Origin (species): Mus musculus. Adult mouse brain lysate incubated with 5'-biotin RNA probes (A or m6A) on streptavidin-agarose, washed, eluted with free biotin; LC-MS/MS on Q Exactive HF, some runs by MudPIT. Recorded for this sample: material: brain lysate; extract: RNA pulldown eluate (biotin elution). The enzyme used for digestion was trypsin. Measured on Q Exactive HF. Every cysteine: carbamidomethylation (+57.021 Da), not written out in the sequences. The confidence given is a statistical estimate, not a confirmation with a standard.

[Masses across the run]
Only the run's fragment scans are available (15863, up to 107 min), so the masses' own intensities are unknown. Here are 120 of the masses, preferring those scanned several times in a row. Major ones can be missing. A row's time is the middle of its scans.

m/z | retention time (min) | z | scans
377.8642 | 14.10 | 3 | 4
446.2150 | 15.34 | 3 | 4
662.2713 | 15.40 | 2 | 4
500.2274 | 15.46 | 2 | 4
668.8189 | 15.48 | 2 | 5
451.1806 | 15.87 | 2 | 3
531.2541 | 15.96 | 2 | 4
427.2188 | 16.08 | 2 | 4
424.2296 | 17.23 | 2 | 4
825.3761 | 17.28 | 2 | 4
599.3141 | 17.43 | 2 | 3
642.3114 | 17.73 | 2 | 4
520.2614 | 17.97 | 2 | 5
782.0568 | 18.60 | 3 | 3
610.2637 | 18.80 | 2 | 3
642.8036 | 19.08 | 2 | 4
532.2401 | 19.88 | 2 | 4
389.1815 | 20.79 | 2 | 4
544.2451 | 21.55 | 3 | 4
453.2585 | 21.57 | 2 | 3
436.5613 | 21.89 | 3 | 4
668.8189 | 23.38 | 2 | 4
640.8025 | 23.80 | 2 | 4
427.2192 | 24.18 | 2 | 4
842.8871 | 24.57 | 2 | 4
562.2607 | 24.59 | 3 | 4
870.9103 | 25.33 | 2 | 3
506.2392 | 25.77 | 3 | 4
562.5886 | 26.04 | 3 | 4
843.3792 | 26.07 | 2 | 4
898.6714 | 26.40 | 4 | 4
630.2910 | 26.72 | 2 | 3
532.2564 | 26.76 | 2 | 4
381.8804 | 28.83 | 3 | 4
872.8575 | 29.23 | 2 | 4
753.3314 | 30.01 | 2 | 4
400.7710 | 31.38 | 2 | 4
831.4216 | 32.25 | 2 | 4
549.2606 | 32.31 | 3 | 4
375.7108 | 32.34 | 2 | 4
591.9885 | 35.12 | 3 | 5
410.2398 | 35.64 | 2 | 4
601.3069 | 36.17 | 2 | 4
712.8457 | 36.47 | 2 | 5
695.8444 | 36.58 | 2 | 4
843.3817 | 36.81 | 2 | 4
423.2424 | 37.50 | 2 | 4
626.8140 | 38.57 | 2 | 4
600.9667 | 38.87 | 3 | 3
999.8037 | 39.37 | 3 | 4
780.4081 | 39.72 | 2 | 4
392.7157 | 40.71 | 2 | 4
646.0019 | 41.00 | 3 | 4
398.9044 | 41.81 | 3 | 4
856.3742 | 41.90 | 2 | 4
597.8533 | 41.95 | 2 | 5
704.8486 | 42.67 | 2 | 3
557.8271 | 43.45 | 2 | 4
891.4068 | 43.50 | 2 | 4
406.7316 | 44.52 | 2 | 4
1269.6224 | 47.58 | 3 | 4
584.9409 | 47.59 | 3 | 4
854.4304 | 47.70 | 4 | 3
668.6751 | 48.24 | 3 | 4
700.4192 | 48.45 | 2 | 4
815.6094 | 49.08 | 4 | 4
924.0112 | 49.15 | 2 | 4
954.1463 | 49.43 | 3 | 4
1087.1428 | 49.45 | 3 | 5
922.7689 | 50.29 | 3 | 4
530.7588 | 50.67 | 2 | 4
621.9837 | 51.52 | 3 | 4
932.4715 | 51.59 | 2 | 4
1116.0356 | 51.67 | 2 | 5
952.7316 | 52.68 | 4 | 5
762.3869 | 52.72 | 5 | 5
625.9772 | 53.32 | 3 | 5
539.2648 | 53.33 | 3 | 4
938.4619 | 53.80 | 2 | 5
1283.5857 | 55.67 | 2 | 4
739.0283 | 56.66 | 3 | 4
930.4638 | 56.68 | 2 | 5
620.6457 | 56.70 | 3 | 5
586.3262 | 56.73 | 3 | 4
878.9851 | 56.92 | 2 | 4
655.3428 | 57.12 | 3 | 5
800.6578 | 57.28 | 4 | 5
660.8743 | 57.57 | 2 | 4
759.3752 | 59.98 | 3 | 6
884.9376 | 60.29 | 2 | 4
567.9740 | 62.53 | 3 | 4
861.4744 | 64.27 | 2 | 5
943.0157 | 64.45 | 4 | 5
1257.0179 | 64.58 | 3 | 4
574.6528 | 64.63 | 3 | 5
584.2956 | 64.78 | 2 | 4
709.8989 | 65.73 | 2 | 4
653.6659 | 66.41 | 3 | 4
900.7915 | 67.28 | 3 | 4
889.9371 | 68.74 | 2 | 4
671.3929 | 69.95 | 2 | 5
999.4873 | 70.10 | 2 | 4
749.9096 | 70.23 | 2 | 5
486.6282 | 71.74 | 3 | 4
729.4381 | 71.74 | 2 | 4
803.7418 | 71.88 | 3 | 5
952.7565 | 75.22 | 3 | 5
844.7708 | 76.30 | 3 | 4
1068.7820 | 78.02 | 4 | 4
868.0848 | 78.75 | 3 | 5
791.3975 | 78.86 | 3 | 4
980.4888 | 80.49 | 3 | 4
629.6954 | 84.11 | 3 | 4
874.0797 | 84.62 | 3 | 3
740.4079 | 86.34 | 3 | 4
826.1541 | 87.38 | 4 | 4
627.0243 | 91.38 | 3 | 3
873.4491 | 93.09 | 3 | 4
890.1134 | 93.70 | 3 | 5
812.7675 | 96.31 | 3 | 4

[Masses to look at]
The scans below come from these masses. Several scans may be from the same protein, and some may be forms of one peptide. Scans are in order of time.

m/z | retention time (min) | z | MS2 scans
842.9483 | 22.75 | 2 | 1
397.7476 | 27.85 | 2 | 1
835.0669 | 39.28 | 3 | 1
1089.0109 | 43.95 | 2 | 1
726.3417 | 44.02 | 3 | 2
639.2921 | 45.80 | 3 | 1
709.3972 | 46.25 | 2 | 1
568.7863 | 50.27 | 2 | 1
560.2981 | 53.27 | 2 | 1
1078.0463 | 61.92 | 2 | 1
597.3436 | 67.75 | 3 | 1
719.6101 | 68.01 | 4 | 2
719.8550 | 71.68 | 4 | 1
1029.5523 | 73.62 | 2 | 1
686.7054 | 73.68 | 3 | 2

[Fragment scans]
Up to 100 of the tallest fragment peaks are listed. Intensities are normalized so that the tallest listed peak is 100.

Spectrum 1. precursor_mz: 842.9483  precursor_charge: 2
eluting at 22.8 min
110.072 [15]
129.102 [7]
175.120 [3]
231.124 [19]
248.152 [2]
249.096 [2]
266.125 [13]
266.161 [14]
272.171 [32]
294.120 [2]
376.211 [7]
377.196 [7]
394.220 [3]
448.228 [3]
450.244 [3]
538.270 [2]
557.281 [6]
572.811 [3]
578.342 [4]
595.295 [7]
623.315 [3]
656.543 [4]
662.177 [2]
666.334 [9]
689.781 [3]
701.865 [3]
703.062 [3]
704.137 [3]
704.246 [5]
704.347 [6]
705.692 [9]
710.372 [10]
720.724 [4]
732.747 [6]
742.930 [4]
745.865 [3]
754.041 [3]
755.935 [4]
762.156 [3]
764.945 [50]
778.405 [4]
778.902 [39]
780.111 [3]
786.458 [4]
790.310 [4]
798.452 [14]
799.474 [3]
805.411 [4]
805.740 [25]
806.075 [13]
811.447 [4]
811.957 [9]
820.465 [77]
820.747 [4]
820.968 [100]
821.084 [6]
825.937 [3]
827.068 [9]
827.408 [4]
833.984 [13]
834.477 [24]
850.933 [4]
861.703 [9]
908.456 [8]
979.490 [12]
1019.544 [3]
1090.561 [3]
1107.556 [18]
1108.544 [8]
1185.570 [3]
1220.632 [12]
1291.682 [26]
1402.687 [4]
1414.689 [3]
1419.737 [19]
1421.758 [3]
Top candidate: KHQALQAEIAGHEPR
Conf.: 0.99
Protein: Spectrin alpha chain, non-erythrocytic 1 (Sptan1, P16546)
Identified fragments: 175.12: y1 | 272.17: y2 | 538.27: y4 | 595.30: y5 | 666.33: y6 | 908.46: y8 | 979.49: y9 | 1107.56: y10 | 1220.63: y11 | 1291.68: y12 | 1419.74: y13 | 710.37: y13++ | 778.90: y14++ | 266.16: b2 | 394.22: b3 | 578.34: b5 | 1402.69: y13-NH3 | 701.87: y13-NH3++ | 248.15: b2-H2O | 376.21: b3-H2O | 377.20: b3-NH3 | 448.23: b4-NH3 | 266.13: internal AGH | 450.24: internal HQAL | 110.07: immonium H

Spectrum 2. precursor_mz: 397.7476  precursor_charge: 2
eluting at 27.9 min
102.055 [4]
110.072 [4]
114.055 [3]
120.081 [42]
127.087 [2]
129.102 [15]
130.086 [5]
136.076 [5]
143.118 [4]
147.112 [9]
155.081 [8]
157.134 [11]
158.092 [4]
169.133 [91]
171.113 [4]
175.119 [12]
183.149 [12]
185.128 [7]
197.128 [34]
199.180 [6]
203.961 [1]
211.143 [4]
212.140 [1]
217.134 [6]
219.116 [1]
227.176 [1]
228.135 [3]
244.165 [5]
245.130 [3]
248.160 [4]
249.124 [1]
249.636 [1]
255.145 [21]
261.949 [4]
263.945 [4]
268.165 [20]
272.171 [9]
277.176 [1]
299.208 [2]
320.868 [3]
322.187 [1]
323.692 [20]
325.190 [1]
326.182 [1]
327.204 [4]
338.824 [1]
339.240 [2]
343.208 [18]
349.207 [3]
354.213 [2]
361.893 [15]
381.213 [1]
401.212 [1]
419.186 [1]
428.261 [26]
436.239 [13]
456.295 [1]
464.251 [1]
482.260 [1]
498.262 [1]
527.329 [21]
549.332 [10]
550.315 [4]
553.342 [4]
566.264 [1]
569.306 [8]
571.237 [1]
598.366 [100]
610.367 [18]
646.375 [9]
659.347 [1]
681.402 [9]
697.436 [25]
Top candidate: LAGPIPAR
Conf.: 0.90
Identified fragments: 175.12: y1 | 343.21: y3 | 456.30: y4 | 553.34: y5 | 277.18: y5++ | 610.37: y6 | 681.40: y7 | 185.13: b2 | 158.09: y1-NH3 | 326.18: y3-NH3 | 157.13: a2
Looks chimeric with: PVAVGVPR, charge 2, m/z 397.75; its peaks: 197.13: b2 | 268.17: b3 | 272.17: y2 | 428.26: y4 | 527.33: y5 | 598.37: y6 | 697.44: y7

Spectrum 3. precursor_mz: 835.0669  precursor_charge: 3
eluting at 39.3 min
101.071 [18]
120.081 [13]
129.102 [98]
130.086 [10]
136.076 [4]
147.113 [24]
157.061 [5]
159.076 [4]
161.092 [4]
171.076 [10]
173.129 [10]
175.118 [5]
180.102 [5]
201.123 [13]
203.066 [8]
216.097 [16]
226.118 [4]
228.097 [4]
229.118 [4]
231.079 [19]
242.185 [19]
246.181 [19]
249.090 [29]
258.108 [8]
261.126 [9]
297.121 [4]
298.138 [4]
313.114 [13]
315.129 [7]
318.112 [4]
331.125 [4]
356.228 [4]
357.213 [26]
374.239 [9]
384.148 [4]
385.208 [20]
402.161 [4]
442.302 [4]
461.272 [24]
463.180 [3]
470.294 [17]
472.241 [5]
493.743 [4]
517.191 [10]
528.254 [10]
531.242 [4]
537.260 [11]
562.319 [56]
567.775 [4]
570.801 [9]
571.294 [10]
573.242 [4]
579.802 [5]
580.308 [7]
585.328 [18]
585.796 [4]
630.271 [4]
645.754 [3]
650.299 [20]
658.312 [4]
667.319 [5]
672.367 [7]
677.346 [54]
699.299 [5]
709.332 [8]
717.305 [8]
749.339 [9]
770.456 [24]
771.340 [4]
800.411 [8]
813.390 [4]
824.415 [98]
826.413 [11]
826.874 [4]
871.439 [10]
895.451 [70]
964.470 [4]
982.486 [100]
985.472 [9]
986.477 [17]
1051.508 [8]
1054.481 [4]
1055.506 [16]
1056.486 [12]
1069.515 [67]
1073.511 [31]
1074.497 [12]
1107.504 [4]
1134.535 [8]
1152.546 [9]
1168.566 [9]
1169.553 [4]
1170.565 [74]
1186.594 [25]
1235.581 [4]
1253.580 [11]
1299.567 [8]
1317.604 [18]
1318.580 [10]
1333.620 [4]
Top candidate: LKDLN(+0.98)SQADSLM(+15.99)TSSAFDTSQVK
Conf.: 0.98
Protein: Spectrin alpha chain, non-erythrocytic 1 (Sptan1, P16546)
Identified fragments: 147.11: y1 | 246.18: y2 | 374.24: y3 | 461.27: y4 | 562.32: y5 | 677.35: y6 | 824.42: y7 | 895.45: y8 | 982.49: y9 | 1069.52: y10 | 1170.57: y11 | 1317.60: y12 | 242.19: b2 | 357.21: b3 | 470.29: b4 | 585.33: b5 | 800.41: b7 | 986.48: b9 | 493.74: b9++ | 1073.51: b10 | 537.26: b10++ | 1186.59: b11 | 1333.62: b12 | 667.32: b12++ | 129.10: y1-H2O | 130.09: y1-NH3 | 356.23: y3-H2O | 964.47: y9-H2O | 1051.51: y10-H2O | 1152.55: y11-H2O | 650.30: y12-H2O++ | 1055.51: b10-H2O | 1056.49: b10-NH3 | 528.25: b10-H2O++ | 658.31: b12-H2O++ | 709.33: b13-NH3++ | 442.30: a4 | 159.08: internal SA | 173.13: internal SL-CO | 201.12: internal SL | 203.07: internal N(+0.98)S | 216.10: internal SQ | 229.12: internal DL | 231.08: internal M(+15.99)T-H2O | 249.09: internal M(+15.99)T | 261.13: internal LM(+15.99) | 313.11: internal N(+0.98)SQ-H2O | 315.13: internal QAD | 331.13: internal N(+0.98)SQ | 402.16: internal N(+0.98)SQA | 472.24: internal KDLN(+0.98) | 101.07: immonium Q | 120.08: immonium F

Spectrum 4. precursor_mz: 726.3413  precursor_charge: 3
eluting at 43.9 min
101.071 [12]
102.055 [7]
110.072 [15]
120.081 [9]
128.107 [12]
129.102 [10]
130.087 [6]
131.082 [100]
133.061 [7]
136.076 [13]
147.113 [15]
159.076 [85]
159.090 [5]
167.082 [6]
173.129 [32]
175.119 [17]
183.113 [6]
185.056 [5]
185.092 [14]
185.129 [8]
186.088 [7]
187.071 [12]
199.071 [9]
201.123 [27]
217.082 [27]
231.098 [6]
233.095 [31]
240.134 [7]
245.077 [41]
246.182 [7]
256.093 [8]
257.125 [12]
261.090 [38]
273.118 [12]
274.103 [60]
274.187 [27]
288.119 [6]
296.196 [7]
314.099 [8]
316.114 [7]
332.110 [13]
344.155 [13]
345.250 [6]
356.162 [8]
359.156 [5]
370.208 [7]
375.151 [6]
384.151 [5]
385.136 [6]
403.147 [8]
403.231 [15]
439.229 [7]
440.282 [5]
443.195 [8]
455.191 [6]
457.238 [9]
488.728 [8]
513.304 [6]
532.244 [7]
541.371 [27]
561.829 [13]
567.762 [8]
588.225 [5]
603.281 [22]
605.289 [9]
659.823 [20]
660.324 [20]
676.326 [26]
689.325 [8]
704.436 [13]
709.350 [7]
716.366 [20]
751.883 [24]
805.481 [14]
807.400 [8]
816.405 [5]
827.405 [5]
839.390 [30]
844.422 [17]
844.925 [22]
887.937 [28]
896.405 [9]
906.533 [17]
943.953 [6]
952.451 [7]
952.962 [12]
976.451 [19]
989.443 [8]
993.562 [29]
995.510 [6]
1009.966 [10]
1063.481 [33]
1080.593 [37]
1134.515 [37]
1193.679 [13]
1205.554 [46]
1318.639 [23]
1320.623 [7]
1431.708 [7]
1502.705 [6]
Top candidate: SADESGQALLAASHYASDEVR
Conf.: 0.99
Protein: Spectrin alpha chain, non-erythrocytic 1 (Sptan1, P16546)
Identified fragments: 175.12: y1 | 274.19: y2 | 403.23: y3 | 605.29: y5 | 676.33: y6 | 839.39: y7 | 976.45: y8 | 488.73: y8++ | 1063.48: y9 | 532.24: y9++ | 1134.52: y10 | 567.76: y10++ | 1205.55: y11 | 603.28: y11++ | 1318.64: y12 | 659.82: y12++ | 716.37: y13++ | 751.88: y14++ | 844.42: y16++ | 887.94: y17++ | 1009.97: y19++ | 159.08: b2 | 274.10: b3 | 403.15: b4 | 807.40: y15-NH3++ | 943.95: y18-NH3++ | 256.09: b3-H2O | 385.14: b4-H2O | 1320.62: b14-H2O | 131.08: a2 | 375.15: a4 | 185.13: internal AL | 186.09: internal GQ | 187.07: internal AD | 199.07: internal ES-H2O | 217.08: internal ES | 245.08: internal DE | 257.13: internal GQA | 273.12: internal SGQ | 314.10: internal DES-H2O | 316.11: internal ADE | 332.11: internal DES | 344.16: internal SGQA | 370.21: internal GQAL | 101.07: immonium Q | 102.06: immonium E | 110.07: immonium H | 136.08: immonium Y | 660.32: y12++ 13C | 844.93: y16++ 13C

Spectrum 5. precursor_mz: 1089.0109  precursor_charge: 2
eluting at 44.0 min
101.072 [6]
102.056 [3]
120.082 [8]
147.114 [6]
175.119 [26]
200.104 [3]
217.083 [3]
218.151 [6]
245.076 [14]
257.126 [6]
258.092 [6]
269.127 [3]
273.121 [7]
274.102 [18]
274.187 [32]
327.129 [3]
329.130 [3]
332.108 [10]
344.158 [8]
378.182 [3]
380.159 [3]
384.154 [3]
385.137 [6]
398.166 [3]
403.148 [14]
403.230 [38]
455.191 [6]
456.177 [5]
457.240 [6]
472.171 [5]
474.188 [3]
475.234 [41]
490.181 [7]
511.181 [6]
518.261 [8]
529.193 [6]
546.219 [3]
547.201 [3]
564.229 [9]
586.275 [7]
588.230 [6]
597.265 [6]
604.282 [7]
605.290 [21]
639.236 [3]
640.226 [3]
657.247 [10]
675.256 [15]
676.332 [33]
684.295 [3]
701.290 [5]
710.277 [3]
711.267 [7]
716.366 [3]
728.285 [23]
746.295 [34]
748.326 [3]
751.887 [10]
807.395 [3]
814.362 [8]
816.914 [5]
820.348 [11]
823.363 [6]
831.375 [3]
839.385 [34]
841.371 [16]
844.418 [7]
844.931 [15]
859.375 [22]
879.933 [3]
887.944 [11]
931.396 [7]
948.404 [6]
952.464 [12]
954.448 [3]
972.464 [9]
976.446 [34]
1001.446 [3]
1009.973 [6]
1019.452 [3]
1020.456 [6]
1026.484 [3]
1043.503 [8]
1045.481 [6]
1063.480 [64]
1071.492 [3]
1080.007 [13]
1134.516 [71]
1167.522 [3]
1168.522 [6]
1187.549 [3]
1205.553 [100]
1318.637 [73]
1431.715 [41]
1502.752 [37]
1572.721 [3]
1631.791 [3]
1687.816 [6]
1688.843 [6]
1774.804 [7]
The same neutral mass as scan 4, in a different charge state and at about the same time. Recurring here: that scan's y10, y11, y12, y13++, y14++, y16++, y17++ and y19++.
Top candidate: SADESGQALLAASHYASDEVR
Conf.: 0.99
Protein: Spectrin alpha chain, non-erythrocytic 1 (Sptan1, P16546)
Identified fragments: 175.12: y1 | 274.19: y2 | 403.23: y3 | 518.26: y4 | 605.29: y5 | 676.33: y6 | 839.39: y7 | 976.45: y8 | 1063.48: y9 | 1134.52: y10 | 1205.55: y11 | 1318.64: y12 | 1431.72: y13 | 716.37: y13++ | 1502.75: y14 | 751.89: y14++ | 1687.82: y16 | 844.42: y16++ | 887.94: y17++ | 952.46: y18++ | 1009.97: y19++ | 1045.48: y20++ | 274.10: b3 | 403.15: b4 | 490.18: b5 | 547.20: b6 | 675.26: b7 | 746.30: b8 | 859.38: b9 | 972.46: b10 | 1043.50: b11 | 1572.72: b16 | 1774.80: b18 | 1187.55: y11-H2O | 807.40: y15-NH3++ | 1001.45: y19-NH3++ | 385.14: b4-H2O | 472.17: b5-H2O | 529.19: b6-H2O | 657.25: b7-H2O | 728.29: b8-H2O | 841.37: b9-H2O | 954.45: b10-H2O | 1026.48: b11-NH3 | 1080.01: precursor-H2O++ | 200.10: internal QA | 217.08: internal ES | 245.08: internal DE | 257.13: internal GQA | 273.12: internal SGQ | 332.11: internal DES | 344.16: internal SGQA | 101.07: immonium Q | 102.06: immonium E

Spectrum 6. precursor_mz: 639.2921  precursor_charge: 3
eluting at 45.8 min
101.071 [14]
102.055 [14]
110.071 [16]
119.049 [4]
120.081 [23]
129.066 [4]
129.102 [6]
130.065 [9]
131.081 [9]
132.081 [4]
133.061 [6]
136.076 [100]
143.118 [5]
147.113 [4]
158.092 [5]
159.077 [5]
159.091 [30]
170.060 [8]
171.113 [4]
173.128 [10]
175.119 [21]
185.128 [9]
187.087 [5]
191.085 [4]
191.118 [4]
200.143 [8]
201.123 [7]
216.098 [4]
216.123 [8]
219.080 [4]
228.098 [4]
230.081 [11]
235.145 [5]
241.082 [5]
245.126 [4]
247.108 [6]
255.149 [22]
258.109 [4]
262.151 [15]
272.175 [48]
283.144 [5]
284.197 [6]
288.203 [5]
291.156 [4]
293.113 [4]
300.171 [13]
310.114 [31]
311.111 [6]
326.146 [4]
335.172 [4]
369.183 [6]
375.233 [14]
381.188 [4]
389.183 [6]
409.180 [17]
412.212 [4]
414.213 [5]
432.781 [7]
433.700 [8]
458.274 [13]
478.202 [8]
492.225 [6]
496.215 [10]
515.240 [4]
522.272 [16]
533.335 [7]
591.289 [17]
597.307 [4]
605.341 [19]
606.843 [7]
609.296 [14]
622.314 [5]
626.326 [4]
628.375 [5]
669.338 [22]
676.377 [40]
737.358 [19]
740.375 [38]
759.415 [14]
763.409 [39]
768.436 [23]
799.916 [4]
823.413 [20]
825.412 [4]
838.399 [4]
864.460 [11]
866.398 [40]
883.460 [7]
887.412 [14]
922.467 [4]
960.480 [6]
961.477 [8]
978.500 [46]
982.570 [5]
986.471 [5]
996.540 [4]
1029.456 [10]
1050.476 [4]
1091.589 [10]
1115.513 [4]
Top candidate: DGHVSLQEYM(+15.99)AFM(+15.99)ISR
Conf.: 0.99
Protein: Spectrin alpha chain, non-erythrocytic 1 (Sptan1, P16546)
Identified fragments: 175.12: y1 | 262.15: y2 | 375.23: y3 | 522.27: y4 | 669.34: y5 | 335.17: y5++ | 740.38: y6 | 887.41: y7 | 1050.48: y8 | 310.11: b3 | 409.18: b4 | 496.22: b5 | 609.30: b6 | 737.36: b7 | 369.18: b7++ | 866.40: b8 | 433.70: b8++ | 1029.46: b9 | 515.24: b9++ | 158.09: y1-NH3 | 245.13: y2-NH3 | 458.27: y4-CH4SO | 605.34: y5-CH4SO | 676.38: y6-CH4SO | 823.41: y7-CH4SO | 986.47: y8-CH4SO | 1115.51: y9-CH4SO | 478.20: b5-H2O | 591.29: b6-H2O | 381.19: a4 | 838.40: a8 | 173.13: internal SL-CO | 191.09: internal M(+15.99)A-CO | 201.12: internal SL | 219.08: internal M(+15.99)A | 258.11: internal QE | 293.11: internal EY | 101.07: immonium Q | 102.06: immonium E | 110.07: immonium H | 120.08: immonium F | 136.08: immonium Y

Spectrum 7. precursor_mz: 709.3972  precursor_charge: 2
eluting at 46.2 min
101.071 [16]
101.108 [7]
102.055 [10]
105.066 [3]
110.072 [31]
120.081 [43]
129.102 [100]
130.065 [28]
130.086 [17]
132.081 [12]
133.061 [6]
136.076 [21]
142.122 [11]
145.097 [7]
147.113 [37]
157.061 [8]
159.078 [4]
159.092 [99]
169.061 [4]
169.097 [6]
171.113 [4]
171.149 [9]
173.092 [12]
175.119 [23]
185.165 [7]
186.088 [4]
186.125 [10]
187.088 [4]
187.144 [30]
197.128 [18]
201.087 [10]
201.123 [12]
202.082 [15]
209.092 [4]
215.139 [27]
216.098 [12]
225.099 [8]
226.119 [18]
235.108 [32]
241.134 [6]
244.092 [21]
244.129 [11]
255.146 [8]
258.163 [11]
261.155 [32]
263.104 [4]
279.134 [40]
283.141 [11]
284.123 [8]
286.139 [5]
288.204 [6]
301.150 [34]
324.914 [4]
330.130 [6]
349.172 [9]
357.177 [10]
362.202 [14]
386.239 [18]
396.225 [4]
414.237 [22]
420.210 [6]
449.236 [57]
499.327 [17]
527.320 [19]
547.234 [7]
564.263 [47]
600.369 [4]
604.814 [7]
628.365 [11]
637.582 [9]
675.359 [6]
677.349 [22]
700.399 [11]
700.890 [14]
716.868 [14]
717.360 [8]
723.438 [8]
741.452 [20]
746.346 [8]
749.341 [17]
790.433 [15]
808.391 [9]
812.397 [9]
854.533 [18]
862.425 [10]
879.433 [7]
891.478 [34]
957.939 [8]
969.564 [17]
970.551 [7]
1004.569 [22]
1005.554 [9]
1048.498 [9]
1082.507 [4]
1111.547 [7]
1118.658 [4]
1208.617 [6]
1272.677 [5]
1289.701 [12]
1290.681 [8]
Top candidate: KGDILTLLN(+0.98)STNK
Conf.: 0.99
Protein: Spectrin alpha chain, non-erythrocytic 1 (Sptan1, P16546)
Identified fragments: 147.11: y1 | 261.16: y2 | 362.20: y3 | 449.24: y4 | 564.26: y5 | 677.35: y6 | 790.43: y7 | 891.48: y8 | 1004.57: y9 | 1289.70: y12 | 186.13: b2 | 301.15: b3 | 414.24: b4 | 527.32: b5 | 628.37: b6 | 741.45: b7 | 854.53: b8 | 969.56: b9 | 129.10: y1-H2O | 130.09: y1-NH3 | 244.13: y2-NH3 | 547.23: y5-NH3 | 1272.68: y12-NH3 | 169.10: b2-NH3 | 283.14: b3-H2O | 284.12: b3-NH3 | 396.23: b4-H2O | 723.44: b7-H2O | 101.11: a1 | 386.24: a4 | 499.33: a5 | 600.37: a6 | 700.40: precursor-H2O++ | 700.89: precursor-NH3++ | 286.14: internal GDI

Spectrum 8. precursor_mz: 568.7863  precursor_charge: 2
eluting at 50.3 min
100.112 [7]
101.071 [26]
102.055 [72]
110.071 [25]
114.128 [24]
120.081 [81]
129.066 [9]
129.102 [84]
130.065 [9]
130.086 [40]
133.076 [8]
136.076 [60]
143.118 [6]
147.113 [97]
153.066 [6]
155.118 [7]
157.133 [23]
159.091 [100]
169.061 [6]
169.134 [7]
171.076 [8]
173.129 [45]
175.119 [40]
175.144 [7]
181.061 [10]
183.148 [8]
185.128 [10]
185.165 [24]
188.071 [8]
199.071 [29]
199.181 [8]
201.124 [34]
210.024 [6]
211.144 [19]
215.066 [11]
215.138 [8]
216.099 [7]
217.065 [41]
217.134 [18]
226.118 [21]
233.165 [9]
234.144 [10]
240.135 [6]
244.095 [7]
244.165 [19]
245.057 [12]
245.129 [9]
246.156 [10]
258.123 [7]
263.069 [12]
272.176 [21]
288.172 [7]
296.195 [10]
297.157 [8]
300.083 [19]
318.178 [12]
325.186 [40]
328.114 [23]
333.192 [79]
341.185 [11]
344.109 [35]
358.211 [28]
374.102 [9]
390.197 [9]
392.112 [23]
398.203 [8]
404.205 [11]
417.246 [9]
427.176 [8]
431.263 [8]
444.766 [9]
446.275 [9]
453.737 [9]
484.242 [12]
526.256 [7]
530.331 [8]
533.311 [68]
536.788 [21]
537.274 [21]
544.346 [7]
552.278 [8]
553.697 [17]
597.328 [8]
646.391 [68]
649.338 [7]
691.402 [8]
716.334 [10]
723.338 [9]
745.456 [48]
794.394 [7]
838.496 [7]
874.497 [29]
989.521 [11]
Top candidate: M(+15.99)N(+0.98)EVISLWK
Conf.: 0.99
Protein: Spectrin alpha chain, non-erythrocytic 1 (Sptan1, P16546)
Identified fragments: 147.11: y1 | 333.19: y2 | 446.28: y3 | 533.31: y4 | 646.39: y5 | 745.46: y6 | 874.50: y7 | 989.52: y8 | 263.07: b2 | 392.11: b3 | 129.10: y1-H2O | 130.09: y1-NH3 | 199.07: b2-CH4SO | 245.06: b2-H2O | 328.11: b3-CH4SO | 374.10: b3-H2O | 536.79: precursor-CH4SO++ | 102.06: immonium E | 159.09: immonium W

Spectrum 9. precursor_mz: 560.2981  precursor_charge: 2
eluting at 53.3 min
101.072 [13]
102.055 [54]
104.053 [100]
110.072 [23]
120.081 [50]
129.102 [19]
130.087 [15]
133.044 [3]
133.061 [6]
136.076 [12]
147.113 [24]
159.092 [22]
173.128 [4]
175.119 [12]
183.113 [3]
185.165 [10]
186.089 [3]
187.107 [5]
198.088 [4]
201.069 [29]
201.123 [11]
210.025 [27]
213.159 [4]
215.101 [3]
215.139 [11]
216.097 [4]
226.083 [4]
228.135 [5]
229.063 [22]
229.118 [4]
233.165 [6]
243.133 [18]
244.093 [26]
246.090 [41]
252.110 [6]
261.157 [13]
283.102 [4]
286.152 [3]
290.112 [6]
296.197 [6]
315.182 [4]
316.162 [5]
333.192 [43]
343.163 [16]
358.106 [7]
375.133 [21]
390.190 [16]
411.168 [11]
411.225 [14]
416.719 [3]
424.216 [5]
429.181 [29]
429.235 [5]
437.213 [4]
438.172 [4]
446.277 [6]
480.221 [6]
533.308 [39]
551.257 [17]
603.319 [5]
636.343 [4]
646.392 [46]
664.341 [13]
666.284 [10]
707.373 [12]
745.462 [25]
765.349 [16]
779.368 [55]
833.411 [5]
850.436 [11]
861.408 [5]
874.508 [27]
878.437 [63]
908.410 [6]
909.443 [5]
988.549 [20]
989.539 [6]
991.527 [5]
Compared with scan 8, the neutral mass is about 16.98 Da lighter. Shared peaks include scan 8's y1, y2, y3, y4, y5, y6 and y7. Shifted by that mass: scan 8's b2 to 246.09, b3 to 375.13.
Top candidate: MNEVISLWK
Conf.: 0.99
Protein: Spectrin alpha chain, non-erythrocytic 1 (Sptan1, P16546)
Identified fragments: 147.11: y1 | 333.19: y2 | 446.28: y3 | 533.31: y4 | 646.39: y5 | 745.46: y6 | 874.51: y7 | 988.55: y8 | 246.09: b2 | 375.13: b3 | 129.10: y1-H2O | 130.09: y1-NH3 | 315.18: y2-H2O | 316.16: y2-NH3 | 229.06: b2-NH3 | 358.11: b3-NH3 | 343.16: internal NEV | 429.24: internal EVIS | 102.06: immonium E | 104.05: immonium M | 159.09: immonium W

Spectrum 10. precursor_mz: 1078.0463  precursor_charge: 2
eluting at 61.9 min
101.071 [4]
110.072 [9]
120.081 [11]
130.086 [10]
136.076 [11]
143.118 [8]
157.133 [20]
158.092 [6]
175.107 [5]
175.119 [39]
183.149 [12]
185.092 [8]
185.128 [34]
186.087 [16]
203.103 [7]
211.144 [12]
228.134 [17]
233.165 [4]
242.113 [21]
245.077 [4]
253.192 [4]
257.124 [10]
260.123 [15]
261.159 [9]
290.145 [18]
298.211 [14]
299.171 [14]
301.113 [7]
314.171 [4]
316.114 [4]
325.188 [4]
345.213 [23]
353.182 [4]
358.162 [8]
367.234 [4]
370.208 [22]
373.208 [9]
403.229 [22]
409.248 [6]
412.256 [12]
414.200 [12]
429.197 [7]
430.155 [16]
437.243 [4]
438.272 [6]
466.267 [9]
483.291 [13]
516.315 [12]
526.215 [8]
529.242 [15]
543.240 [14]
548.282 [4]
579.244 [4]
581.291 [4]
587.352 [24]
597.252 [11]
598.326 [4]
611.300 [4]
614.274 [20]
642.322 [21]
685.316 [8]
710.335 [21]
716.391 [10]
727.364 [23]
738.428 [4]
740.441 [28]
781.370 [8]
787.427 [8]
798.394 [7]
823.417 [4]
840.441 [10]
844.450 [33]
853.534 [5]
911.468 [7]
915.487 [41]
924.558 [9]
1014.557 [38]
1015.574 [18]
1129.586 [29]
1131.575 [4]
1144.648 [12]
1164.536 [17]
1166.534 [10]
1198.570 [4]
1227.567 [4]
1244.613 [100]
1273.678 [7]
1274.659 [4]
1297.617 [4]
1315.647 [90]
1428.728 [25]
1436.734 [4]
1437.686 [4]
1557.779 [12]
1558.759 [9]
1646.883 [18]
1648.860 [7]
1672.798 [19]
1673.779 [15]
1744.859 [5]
Top candidate: ALINADELAN(+0.98)DVAGAEALLDR
Conf.: 0.99
Protein: Spectrin alpha chain, non-erythrocytic 1 (Sptan1, P16546)
Identified fragments: 175.12: y1 | 290.15: y2 | 403.23: y3 | 516.32: y4 | 587.35: y5 | 716.39: y6 | 787.43: y7 | 844.45: y8 | 915.49: y9 | 1014.56: y10 | 1129.59: y11 | 1244.61: y12 | 1315.65: y13 | 1428.73: y14 | 1557.78: y15 | 1672.80: y16 | 185.13: b2 | 298.21: b3 | 412.26: b4 | 483.29: b5 | 598.33: b6 | 727.36: b7 | 840.44: b8 | 911.47: b9 | 158.09: y1-NH3 | 1227.57: y12-NH3 | 1297.62: y13-H2O | 466.27: b5-NH3 | 581.29: b6-NH3 | 710.34: b7-NH3 | 823.42: b8-NH3 | 157.13: a2 | 186.09: internal NA | 228.13: internal IN | 245.08: internal DE | 299.17: internal INA | 301.11: internal NAD | 314.17: internal ELA | 316.11: internal ADE | 358.16: internal DEL | 414.20: internal INAD | 429.20: internal ADEL | 430.16: internal NADE

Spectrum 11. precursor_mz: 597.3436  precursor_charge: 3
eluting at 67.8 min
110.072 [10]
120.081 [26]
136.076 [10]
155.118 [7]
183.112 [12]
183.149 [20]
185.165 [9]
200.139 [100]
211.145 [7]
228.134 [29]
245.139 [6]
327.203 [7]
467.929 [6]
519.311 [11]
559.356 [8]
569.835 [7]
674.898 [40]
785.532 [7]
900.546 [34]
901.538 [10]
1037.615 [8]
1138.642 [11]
Top candidate: NLVDPITHDLIISLAR
Conf.: 0.99
Protein: Leucine-rich repeat-containing protein 75A (Lrrc75a, Q7TSF4)
Identified fragments: 559.36: y5 | 785.53: y7 | 900.55: y8 | 1037.62: y9 | 519.31: y9++ | 1138.64: y10 | 569.84: y10++ | 674.90: y12++ | 228.13: b2 | 327.20: b3 | 200.14: a2 | 183.15: internal PI-CO | 211.15: internal PI | 110.07: immonium H

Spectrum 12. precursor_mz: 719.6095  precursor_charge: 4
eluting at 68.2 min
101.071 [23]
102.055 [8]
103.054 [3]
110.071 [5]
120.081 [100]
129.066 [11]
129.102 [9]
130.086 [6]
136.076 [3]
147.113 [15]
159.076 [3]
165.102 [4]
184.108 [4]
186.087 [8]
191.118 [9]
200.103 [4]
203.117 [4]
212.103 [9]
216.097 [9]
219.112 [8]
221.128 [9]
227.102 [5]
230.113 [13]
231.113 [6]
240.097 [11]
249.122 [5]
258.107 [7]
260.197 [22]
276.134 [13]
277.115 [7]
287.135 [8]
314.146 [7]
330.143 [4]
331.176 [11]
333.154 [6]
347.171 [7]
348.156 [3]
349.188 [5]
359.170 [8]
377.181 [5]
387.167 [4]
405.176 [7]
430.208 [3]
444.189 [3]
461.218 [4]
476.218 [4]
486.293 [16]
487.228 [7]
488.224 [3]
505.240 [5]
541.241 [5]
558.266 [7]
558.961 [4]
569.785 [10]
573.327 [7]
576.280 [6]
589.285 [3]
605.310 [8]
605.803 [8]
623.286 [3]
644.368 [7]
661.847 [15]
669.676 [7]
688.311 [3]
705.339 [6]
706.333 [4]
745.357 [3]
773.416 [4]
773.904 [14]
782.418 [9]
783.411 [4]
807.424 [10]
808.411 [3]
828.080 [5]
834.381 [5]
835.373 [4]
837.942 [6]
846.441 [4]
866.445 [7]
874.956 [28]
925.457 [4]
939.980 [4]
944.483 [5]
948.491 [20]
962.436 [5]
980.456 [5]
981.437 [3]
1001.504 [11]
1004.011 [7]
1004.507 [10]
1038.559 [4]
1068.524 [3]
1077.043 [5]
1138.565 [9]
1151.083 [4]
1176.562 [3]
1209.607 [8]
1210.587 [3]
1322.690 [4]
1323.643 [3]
Top candidate: AGTFQAFEQFGQQLLAHGHYASPEIK
Conf.: 0.99
Protein: Spectrin alpha chain, non-erythrocytic 1 (Sptan1, P16546)
Identified fragments: 147.11: y1 | 260.20: y2 | 486.29: y4 | 573.33: y5 | 807.42: y7 | 944.48: y8 | 1001.50: y9 | 1138.57: y10 | 569.79: y10++ | 1209.61: y11 | 605.31: y11++ | 1322.69: y12 | 661.85: y12++ | 782.42: y14++ | 846.44: y15++ | 874.96: y16++ | 948.49: y17++ | 1077.04: y19++ | 129.07: b2 | 230.11: b3 | 377.18: b4 | 505.24: b5 | 576.28: b6 | 129.10: y1-H2O | 130.09: y1-NH3 | 773.42: y14-H2O++ | 773.90: y14-NH3++ | 837.94: y15-NH3++ | 866.45: y16-NH3++ | 939.98: y17-NH3++ | 1004.01: y18-NH3++ | 1068.52: y19-NH3++ | 212.10: b3-H2O | 359.17: b4-H2O | 487.23: b5-H2O | 558.27: b6-H2O | 705.34: b7-H2O | 834.38: b8-H2O | 962.44: b9-H2O | 101.07: a2 | 349.19: a4 | 159.08: internal GT | 186.09: internal GQ | 191.12: internal AF-CO | 200.10: internal QA | 219.11: internal AF | 221.13: internal TF-CO | 227.10: internal PE | 231.11: internal TF-H2O | 240.10: internal EQ-H2O | 249.12: internal TF | 258.11: internal EQ | 276.13: internal FQ | 314.15: internal GQQ | 330.14: internal AFE-H2O | 333.15: internal QFG | 347.17: internal FQA | 348.16: internal AFE | 387.17: internal FEQ-H2O | 405.18: internal FEQ | 461.22: internal QFGQ | 102.06: immonium E | 110.07: immonium H | 120.08: immonium F | 136.08: immonium Y | 1004.51: y18-NH3++ 13C

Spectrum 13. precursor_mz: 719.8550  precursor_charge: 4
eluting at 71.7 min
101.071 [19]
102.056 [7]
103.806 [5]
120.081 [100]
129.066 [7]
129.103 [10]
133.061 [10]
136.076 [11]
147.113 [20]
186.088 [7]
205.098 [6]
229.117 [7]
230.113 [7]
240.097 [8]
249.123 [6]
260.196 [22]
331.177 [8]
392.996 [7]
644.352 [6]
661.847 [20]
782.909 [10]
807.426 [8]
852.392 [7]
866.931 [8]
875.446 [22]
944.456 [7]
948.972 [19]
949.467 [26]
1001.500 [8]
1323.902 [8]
Relative to scan 12, the neutral mass is about 0.98 Da heavier. The peaks in common include scan 12's b2, b3, y1, y2, y7, y9 and y12++. Shifted by that mass, divided by the ion's charge: that scan's y14++ to 782.91, y16++ to 875.45, y17++ to 948.97.
Top candidate: AGTFQAFEQFGQQ(+0.98)LLAHGHYASPEIK
Conf.: 0.70
Other possibilities: AGTFQAFEQFGQ(+0.98)QLLAHGHYASPEIK - 0.15
Protein: Spectrin alpha chain, non-erythrocytic 1 (Sptan1, P16546)
Identified fragments (best match): 147.11: y1 | 260.20: y2 | 644.35: y6 | 807.43: y7 | 1001.50: y9 | 661.85: y12++ | 782.91: y14++ | 875.45: y16++ | 948.97: y17++ | 129.07: b2 | 230.11: b3 | 852.39: b8 | 129.10: y1-H2O | 866.93: y16-NH3++ | 101.07: a2 | 186.09: internal GQ | 205.10: internal FG | 249.12: internal TF | 102.06: immonium E | 120.08: immonium F | 136.08: immonium Y | 949.47: y17++ 13C

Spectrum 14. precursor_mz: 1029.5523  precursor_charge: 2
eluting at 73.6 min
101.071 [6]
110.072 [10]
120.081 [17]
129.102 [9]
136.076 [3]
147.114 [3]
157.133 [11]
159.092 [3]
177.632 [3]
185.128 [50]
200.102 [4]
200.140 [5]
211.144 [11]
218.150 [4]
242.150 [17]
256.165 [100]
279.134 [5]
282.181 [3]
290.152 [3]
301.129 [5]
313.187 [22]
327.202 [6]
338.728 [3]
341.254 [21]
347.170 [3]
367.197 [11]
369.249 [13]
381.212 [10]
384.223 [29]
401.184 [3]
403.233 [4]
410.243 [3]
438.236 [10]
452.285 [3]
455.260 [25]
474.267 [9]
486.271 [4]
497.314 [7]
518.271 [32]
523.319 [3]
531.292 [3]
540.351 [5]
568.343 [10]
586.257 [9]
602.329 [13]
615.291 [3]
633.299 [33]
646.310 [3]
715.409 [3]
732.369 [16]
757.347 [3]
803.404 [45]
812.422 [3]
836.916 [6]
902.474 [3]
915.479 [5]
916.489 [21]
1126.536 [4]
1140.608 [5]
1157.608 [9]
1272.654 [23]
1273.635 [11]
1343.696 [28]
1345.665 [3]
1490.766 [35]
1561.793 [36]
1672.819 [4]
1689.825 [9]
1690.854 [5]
Top candidate: IAALQAFADQLIAVDHYAK
Conf.: 0.99
Protein: Spectrin alpha chain, non-erythrocytic 1 (Sptan1, P16546)
Identified fragments: 147.11: y1 | 218.15: y2 | 381.21: y3 | 518.27: y4 | 633.30: y5 | 732.37: y6 | 803.40: y7 | 916.49: y8 | 1272.65: y11 | 1343.70: y12 | 1490.77: y13 | 1561.79: y14 | 185.13: b2 | 256.17: b3 | 369.25: b4 | 497.31: b5 | 568.34: b6 | 715.41: b7 | 129.10: y1-H2O | 200.14: y2-H2O | 615.29: y5-H2O | 1140.61: y10-NH3 | 1672.82: y15-NH3 | 836.92: y15-NH3++ | 157.13: a2 | 341.25: a4 | 540.35: a6 | 200.10: internal QA | 242.15: internal LQ | 290.15: internal AFA | 301.13: internal HY | 313.19: internal ALQ | 347.17: internal QAF | 384.22: internal AALQ | 101.07: immonium Q | 110.07: immonium H | 120.08: immonium F | 136.08: immonium Y

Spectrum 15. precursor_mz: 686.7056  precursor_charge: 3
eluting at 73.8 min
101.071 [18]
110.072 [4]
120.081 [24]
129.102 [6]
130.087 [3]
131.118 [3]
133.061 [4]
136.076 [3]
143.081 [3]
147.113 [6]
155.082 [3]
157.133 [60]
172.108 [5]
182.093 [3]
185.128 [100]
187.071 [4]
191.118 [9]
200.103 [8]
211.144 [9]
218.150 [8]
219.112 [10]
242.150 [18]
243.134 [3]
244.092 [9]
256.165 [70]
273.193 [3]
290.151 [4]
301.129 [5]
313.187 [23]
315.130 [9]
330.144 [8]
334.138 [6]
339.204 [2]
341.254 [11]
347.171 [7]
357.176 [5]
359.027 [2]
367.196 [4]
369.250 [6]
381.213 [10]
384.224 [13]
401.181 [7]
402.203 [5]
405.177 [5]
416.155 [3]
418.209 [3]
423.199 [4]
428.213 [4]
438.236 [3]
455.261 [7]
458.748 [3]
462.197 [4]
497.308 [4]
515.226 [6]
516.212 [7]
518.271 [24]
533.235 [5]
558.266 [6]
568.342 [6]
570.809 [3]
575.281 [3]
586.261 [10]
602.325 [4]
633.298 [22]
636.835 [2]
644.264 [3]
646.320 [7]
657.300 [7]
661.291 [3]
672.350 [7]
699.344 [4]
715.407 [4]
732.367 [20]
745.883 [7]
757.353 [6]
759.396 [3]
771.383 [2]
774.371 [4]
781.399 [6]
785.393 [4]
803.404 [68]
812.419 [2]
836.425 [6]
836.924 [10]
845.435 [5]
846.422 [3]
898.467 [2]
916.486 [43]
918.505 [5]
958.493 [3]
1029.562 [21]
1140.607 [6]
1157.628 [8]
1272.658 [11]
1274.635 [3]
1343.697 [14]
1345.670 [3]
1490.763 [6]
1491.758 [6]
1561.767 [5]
The same neutral mass as scan 14, at another charge and at about the same time. Recurring here: scan 14's y4, y5, y6, y7, y8, y11, y12 and y13.
Top candidate: IAALQAFADQLIAVDHYAK
Conf.: 0.99
Protein: Spectrin alpha chain, non-erythrocytic 1 (Sptan1, P16546)
Identified fragments: 147.11: y1 | 218.15: y2 | 381.21: y3 | 518.27: y4 | 633.30: y5 | 732.37: y6 | 803.40: y7 | 402.20: y7++ | 916.49: y8 | 458.75: y8++ | 1029.56: y9 | 1157.63: y10 | 1272.66: y11 | 636.84: y11++ | 1343.70: y12 | 672.35: y12++ | 1490.76: y13 | 745.88: y13++ | 781.40: y14++ | 845.44: y15++ | 185.13: b2 | 256.17: b3 | 369.25: b4 | 497.31: b5 | 568.34: b6 | 715.41: b7 | 129.10: y1-H2O | 130.09: y1-NH3 | 785.39: y7-H2O | 1140.61: y10-NH3 | 570.81: y10-NH3++ | 836.43: y15-H2O++ | 836.92: y15-NH3++ | 157.13: a2 | 341.25: a4 | 143.08: internal AA | 172.11: internal QA-CO | 187.07: internal AD | 191.12: internal AF-CO | 200.10: internal QA | 219.11: internal AF | 242.15: internal LQ | 244.09: internal DQ | 290.15: internal AFA | 301.13: internal HY | 313.19: internal ALQ | 315.13: internal ADQ | 334.14: internal FAD | 347.17: internal QAF | 357.18: internal DQL | 384.22: internal AALQ | 405.18: internal AFAD | 416.16: internal DHY | 418.21: internal QAFA | 423.20: internal AVDH | 428.21: internal ADQL | 462.20: internal FADQ | 515.23: internal VDHY | 101.07: immonium Q | 110.07: immonium H | 120.08: immonium F | 136.08: immonium Y | 1491.76: y13 13C

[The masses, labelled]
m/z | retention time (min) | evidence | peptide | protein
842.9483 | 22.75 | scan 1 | KHQALQAEIAGHEPR | Sptan1
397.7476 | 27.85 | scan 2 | LAGPIPAR | -
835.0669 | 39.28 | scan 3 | LKDLN(+0.98)SQADSLM(+15.99)TSSAFDTSQVK | Sptan1
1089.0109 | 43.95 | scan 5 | SADESGQALLAASHYASDEVR | Sptan1
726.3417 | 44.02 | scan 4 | SADESGQALLAASHYASDEVR | Sptan1
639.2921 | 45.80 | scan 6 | DGHVSLQEYM(+15.99)AFM(+15.99)ISR | Sptan1
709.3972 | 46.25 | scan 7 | KGDILTLLN(+0.98)STNK | Sptan1
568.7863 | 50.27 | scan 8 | M(+15.99)N(+0.98)EVISLWK | Sptan1
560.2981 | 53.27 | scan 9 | MNEVISLWK | Sptan1
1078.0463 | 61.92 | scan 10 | ALINADELAN(+0.98)DVAGAEALLDR | Sptan1
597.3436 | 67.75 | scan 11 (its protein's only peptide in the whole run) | NLVDPITHDLIISLAR | Lrrc75a (rests on one peptide)
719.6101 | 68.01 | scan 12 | AGTFQAFEQFGQQLLAHGHYASPEIK | Sptan1
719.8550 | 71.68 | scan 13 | AGTFQAFEQFGQQ(+0.98)LLAHGHYASPEIK (site uncertain) | Sptan1
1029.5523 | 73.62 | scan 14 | IAALQAFADQLIAVDHYAK | Sptan1
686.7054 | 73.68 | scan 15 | IAALQAFADQLIAVDHYAK | Sptan1

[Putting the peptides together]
- Scans 1, 3, 4, 5, 6, 7, 8, 9, 10, 12, 13, 14 and 15: 9 peptides of Spectrin alpha chain, non-erythrocytic 1 (Sptan1, P16546). These scans cover residues 382-402, 419-439, 653-661, 825-839, 990-1002, 1392-1417, 1501-1519, 1714-1736 and 2383-2398 of its 2472 residues.